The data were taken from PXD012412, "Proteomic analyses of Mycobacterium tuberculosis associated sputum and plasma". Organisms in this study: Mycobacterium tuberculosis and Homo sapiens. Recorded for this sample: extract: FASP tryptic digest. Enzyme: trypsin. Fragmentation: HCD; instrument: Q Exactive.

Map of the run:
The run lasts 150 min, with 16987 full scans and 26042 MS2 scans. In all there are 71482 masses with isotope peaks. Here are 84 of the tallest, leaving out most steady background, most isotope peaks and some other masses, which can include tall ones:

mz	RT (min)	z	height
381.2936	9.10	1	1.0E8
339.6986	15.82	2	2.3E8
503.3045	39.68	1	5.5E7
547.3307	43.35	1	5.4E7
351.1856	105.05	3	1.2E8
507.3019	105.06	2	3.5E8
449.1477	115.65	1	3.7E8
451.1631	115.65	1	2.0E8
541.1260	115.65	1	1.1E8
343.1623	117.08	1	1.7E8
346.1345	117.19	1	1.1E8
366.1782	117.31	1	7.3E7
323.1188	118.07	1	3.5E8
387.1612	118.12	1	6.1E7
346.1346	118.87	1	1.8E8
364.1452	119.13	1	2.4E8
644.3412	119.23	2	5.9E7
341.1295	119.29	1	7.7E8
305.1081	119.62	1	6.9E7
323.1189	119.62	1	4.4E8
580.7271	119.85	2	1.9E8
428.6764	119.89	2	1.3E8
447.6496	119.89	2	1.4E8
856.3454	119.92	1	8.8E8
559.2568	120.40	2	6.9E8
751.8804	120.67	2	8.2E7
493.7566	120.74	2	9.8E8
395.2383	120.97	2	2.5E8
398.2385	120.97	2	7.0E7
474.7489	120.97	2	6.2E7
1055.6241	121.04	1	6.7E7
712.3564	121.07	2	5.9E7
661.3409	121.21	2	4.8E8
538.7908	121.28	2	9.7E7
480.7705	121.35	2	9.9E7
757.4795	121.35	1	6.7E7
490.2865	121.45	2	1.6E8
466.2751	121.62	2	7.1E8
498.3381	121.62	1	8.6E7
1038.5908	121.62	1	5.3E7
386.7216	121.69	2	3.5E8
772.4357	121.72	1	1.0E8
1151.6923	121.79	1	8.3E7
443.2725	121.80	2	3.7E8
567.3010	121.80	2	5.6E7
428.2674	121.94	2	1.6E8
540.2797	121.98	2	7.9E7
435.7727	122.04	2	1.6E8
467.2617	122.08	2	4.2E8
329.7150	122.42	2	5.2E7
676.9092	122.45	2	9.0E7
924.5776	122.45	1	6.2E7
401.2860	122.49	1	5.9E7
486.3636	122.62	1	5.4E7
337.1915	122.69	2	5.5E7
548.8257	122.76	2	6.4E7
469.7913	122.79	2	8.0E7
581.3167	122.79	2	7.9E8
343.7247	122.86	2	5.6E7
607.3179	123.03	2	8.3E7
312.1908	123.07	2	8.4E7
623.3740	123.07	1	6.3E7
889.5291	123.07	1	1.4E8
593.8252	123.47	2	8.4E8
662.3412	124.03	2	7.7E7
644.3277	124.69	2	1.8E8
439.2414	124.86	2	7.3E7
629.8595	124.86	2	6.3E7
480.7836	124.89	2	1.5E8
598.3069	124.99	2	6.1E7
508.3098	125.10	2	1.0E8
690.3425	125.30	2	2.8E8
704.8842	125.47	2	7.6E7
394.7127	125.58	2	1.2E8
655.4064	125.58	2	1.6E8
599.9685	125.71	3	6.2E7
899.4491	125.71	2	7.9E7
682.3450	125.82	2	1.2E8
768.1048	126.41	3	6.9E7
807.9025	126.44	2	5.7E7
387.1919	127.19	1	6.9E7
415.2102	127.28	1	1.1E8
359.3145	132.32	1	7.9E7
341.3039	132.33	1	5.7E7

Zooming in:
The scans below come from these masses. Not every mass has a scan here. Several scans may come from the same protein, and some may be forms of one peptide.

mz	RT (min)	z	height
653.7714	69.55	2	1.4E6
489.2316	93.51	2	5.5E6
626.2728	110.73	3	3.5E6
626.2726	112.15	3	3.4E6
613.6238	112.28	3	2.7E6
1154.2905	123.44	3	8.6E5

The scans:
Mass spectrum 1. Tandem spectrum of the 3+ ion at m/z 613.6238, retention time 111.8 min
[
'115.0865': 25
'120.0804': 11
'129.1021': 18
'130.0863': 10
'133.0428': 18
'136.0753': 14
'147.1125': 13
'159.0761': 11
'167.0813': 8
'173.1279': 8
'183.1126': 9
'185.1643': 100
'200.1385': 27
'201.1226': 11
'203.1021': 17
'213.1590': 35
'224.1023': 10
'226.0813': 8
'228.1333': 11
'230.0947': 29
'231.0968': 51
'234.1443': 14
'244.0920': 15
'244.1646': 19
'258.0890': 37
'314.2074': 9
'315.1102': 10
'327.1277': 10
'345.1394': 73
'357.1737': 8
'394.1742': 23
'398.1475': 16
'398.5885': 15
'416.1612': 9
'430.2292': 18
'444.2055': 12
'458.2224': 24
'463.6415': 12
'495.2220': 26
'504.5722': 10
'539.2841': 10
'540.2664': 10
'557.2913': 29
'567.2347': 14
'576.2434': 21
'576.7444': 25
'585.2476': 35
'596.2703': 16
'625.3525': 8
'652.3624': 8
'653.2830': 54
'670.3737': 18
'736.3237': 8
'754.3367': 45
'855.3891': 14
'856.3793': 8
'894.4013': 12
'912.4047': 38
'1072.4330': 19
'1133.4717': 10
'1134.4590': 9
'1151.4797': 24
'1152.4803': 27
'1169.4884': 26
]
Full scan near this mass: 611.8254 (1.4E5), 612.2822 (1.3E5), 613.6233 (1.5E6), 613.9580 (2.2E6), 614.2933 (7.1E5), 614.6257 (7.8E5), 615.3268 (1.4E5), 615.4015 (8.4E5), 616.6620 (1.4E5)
Peptide call: IVTENIPC(cam)GTTGTTC(cam)SK (firm)
Matched peaks:
129.1021 y1-H2O
130.0863 y1-NH3
133.0428 imm. C(cam)
147.1125 y1
159.0761 internal-GT
173.1279 internal-VT-CO
183.1126 internal-VT-H2O
185.1643 a2
200.1385 internal-NI-CO
201.1226 internal-VT
203.1021 internal-TT
213.1590 b2
226.0813 internal-EN-H2O
228.1333 internal-NI
230.0947 internal-PC(cam)-CO
231.0968 internal-TE
234.1443 y2
244.0920 internal-EN
258.0890 internal-PC(cam)
314.2074 b3
315.1102 internal-PC(cam)G
327.1277 internal-TEN-H2O
345.1394 internal-TEN
357.1737 internal-ENI
394.1742 y3
416.1612 internal-PC(cam)GT
444.2055 internal-VTEN
458.2224 internal-TENI
495.2220 y4
539.2841 b5-H2O
540.2664 b5-NH3
557.2913 b5
576.2434 y11-H2O^2+
576.7444 y11-H2O^2+ isotope
585.2476 y11^2+
596.2703 y5
652.3624 b6-H2O
670.3737 b6
736.3237 y7-H2O
754.3367 y7
855.3891 y8
894.4013 y9-H2O
912.4047 y9
1072.4330 y10
1151.4797 y11-H2O
1152.4803 y11-H2O isotope
1169.4884 y11

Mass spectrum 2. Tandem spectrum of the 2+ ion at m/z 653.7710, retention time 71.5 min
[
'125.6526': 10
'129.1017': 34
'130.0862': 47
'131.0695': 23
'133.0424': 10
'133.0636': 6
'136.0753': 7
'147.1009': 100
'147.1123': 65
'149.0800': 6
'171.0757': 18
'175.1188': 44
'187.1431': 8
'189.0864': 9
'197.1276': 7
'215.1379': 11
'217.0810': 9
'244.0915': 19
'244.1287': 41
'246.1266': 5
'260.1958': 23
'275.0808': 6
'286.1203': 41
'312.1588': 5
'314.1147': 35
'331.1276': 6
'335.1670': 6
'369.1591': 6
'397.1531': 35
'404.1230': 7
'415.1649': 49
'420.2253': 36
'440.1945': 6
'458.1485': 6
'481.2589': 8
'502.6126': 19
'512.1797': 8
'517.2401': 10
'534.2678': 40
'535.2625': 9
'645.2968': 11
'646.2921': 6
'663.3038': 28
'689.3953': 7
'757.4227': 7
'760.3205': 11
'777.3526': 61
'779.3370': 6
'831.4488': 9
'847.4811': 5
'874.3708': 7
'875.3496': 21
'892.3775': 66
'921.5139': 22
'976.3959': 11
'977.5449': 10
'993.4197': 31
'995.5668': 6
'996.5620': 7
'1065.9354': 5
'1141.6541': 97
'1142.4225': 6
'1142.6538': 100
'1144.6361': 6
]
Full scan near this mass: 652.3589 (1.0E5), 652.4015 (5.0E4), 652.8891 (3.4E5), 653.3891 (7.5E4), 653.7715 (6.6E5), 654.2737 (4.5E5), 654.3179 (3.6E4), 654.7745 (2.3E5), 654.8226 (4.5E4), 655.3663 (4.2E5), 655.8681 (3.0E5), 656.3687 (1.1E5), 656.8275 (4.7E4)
Peptide call: unassigned

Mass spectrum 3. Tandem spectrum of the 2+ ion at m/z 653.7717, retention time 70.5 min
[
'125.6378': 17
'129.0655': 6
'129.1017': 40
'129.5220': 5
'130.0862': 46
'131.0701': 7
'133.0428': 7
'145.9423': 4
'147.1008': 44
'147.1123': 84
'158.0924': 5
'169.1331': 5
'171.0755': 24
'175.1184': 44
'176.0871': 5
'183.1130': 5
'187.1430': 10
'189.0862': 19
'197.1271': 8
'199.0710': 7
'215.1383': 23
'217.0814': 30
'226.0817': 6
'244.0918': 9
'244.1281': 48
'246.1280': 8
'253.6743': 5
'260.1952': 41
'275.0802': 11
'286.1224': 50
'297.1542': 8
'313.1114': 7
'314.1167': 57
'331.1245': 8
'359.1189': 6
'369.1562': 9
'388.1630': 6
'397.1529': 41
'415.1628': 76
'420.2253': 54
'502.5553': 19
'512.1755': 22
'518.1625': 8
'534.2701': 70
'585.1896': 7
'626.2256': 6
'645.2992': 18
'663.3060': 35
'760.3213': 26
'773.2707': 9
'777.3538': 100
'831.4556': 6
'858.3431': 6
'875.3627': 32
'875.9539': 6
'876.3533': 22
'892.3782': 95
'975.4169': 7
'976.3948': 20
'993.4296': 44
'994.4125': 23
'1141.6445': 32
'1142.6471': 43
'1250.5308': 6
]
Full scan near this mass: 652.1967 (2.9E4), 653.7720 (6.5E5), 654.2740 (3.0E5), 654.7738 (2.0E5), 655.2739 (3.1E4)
Peptide call: C(pyrocam)GLTDNENC(cam)LK (fair)
Matched peaks:
129.1017 y1-H2O
130.0862 y1-NH3
133.0428 imm. C(cam)
147.1123 y1
187.1430 internal-LT-CO
189.0862 internal-TD-CO
197.1271 internal-LT-H2O
199.0710 internal-TD-H2O
215.1383 internal-LT
217.0814 internal-TD
226.0817 internal-NE-H2O
244.0918 internal-NE
260.1952 y2
275.0802 internal-NC(cam)
286.1224 a3
313.1114 internal-TDN-H2O
314.1167 b3
331.1245 internal-TDN
359.1189 internal-DNE
388.1630 internal-NC(cam)L
397.1529 b4-H2O
415.1628 b4
420.2253 y3
512.1755 b5-H2O
518.1625 internal-NENC(cam)
534.2701 y4
626.2256 b6-H2O
645.2992 y5-H2O
663.3060 y5
760.3213 y6-NH3
773.2707 b7
777.3538 y6
875.3627 y7-NH3
892.3782 y7
975.4169 y8-H2O
976.3948 y8-NH3
993.4296 y8

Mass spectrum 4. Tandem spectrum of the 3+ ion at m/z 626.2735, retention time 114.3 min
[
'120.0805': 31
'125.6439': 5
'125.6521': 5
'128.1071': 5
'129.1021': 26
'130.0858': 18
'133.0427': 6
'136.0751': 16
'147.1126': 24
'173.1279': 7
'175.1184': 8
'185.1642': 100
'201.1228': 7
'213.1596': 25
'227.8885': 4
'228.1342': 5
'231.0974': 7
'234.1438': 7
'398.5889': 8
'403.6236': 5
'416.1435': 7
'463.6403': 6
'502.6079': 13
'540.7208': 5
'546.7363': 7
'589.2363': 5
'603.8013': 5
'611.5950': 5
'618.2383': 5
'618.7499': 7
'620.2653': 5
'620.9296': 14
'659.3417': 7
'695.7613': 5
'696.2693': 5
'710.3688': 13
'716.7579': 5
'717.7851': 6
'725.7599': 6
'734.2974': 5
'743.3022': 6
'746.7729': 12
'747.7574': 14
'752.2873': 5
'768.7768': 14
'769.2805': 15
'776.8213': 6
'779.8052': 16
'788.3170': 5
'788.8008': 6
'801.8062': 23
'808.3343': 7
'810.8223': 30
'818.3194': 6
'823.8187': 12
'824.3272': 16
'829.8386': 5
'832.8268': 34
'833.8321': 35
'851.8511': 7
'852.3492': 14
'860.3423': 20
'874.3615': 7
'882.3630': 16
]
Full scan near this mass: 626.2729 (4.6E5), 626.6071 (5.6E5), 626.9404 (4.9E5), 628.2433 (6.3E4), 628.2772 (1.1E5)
Peptide call: unidentified

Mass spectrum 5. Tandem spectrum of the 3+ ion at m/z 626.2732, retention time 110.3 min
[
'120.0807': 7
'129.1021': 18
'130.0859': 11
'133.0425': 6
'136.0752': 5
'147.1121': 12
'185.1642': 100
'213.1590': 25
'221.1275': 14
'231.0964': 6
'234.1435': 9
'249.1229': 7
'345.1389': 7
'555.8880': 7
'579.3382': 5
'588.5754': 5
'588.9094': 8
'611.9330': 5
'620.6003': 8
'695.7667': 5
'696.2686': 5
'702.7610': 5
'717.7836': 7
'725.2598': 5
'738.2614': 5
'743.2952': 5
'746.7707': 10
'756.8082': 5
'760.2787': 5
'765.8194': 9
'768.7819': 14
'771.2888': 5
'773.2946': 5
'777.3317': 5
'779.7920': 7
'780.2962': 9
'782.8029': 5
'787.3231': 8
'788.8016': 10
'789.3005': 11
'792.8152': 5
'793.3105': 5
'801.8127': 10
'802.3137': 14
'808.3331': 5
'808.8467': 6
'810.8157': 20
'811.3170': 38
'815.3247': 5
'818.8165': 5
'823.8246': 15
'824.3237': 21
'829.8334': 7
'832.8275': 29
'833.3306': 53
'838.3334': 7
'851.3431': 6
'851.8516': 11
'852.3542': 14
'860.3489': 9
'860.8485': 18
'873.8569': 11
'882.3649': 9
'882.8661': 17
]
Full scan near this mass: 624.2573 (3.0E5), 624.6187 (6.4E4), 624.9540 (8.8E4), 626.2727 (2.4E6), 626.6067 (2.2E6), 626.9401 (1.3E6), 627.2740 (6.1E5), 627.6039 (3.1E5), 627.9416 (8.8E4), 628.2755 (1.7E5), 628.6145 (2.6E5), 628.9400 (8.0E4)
Peptide call: unassigned

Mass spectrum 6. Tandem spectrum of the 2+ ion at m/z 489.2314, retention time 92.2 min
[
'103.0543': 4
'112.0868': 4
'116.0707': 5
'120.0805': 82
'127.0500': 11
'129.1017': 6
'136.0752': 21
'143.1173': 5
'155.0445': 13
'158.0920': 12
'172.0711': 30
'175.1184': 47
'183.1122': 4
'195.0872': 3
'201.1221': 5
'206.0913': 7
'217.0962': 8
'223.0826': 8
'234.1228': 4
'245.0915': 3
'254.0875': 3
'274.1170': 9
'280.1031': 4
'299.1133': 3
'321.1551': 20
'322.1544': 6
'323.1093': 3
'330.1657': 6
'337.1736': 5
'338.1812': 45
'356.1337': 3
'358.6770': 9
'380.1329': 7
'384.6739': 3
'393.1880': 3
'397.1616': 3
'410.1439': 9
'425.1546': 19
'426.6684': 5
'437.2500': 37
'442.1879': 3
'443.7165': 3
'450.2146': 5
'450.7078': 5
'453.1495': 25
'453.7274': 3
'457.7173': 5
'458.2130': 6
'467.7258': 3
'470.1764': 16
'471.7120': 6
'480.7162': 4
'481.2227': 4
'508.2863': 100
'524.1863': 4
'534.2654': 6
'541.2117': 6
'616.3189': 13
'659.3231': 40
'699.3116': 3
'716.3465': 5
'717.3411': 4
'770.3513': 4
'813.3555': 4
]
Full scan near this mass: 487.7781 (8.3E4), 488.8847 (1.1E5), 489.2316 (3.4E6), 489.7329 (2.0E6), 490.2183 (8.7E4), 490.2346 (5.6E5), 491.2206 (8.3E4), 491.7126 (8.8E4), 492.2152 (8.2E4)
Peptide call: NGGAERAM(ox)R (good)
Matched peaks:
112.0868 imm. R-NH3
155.0445 b2-NH3
158.0920 y1-NH3
172.0711 b2
175.1184 y1
322.1544 y2
393.1880 y3
480.7162 prec-NH3^2+
481.2227 prec-NH3^2+ isotope

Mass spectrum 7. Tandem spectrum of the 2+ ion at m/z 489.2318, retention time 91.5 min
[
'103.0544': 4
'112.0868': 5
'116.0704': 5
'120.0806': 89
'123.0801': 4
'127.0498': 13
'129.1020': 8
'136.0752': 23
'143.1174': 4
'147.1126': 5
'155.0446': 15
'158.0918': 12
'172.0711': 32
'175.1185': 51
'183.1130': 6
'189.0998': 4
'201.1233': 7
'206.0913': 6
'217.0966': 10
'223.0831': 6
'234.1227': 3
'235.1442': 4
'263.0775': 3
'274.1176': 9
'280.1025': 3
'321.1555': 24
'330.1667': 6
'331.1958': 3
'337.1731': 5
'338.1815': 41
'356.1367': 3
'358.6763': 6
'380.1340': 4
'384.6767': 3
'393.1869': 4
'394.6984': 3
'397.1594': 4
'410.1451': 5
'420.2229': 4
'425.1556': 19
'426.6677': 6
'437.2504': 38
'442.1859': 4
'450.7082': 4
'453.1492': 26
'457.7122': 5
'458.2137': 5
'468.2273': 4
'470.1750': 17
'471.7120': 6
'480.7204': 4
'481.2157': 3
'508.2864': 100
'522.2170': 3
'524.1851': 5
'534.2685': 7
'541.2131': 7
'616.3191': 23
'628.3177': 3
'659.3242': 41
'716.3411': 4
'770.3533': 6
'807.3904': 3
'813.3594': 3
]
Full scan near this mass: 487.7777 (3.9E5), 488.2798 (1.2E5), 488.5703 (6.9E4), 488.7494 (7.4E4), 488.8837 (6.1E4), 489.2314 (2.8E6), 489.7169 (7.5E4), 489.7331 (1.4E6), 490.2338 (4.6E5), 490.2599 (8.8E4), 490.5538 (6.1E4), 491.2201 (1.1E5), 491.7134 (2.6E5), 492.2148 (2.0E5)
Peptide call: no confident match

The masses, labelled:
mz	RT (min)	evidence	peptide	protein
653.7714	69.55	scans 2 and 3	C(pyrocam)GLTDNENC(cam)LK (uncertain)	MUC5B, if the peptide is right
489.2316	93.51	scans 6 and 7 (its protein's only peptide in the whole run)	NGGAERAM(ox)R	MEGF9 (rests on one peptide)
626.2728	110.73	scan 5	unlabelled	-
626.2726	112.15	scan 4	unlabelled	-
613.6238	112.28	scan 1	IVTENIPC(cam)GTTGTTC(cam)SK	MUC5B
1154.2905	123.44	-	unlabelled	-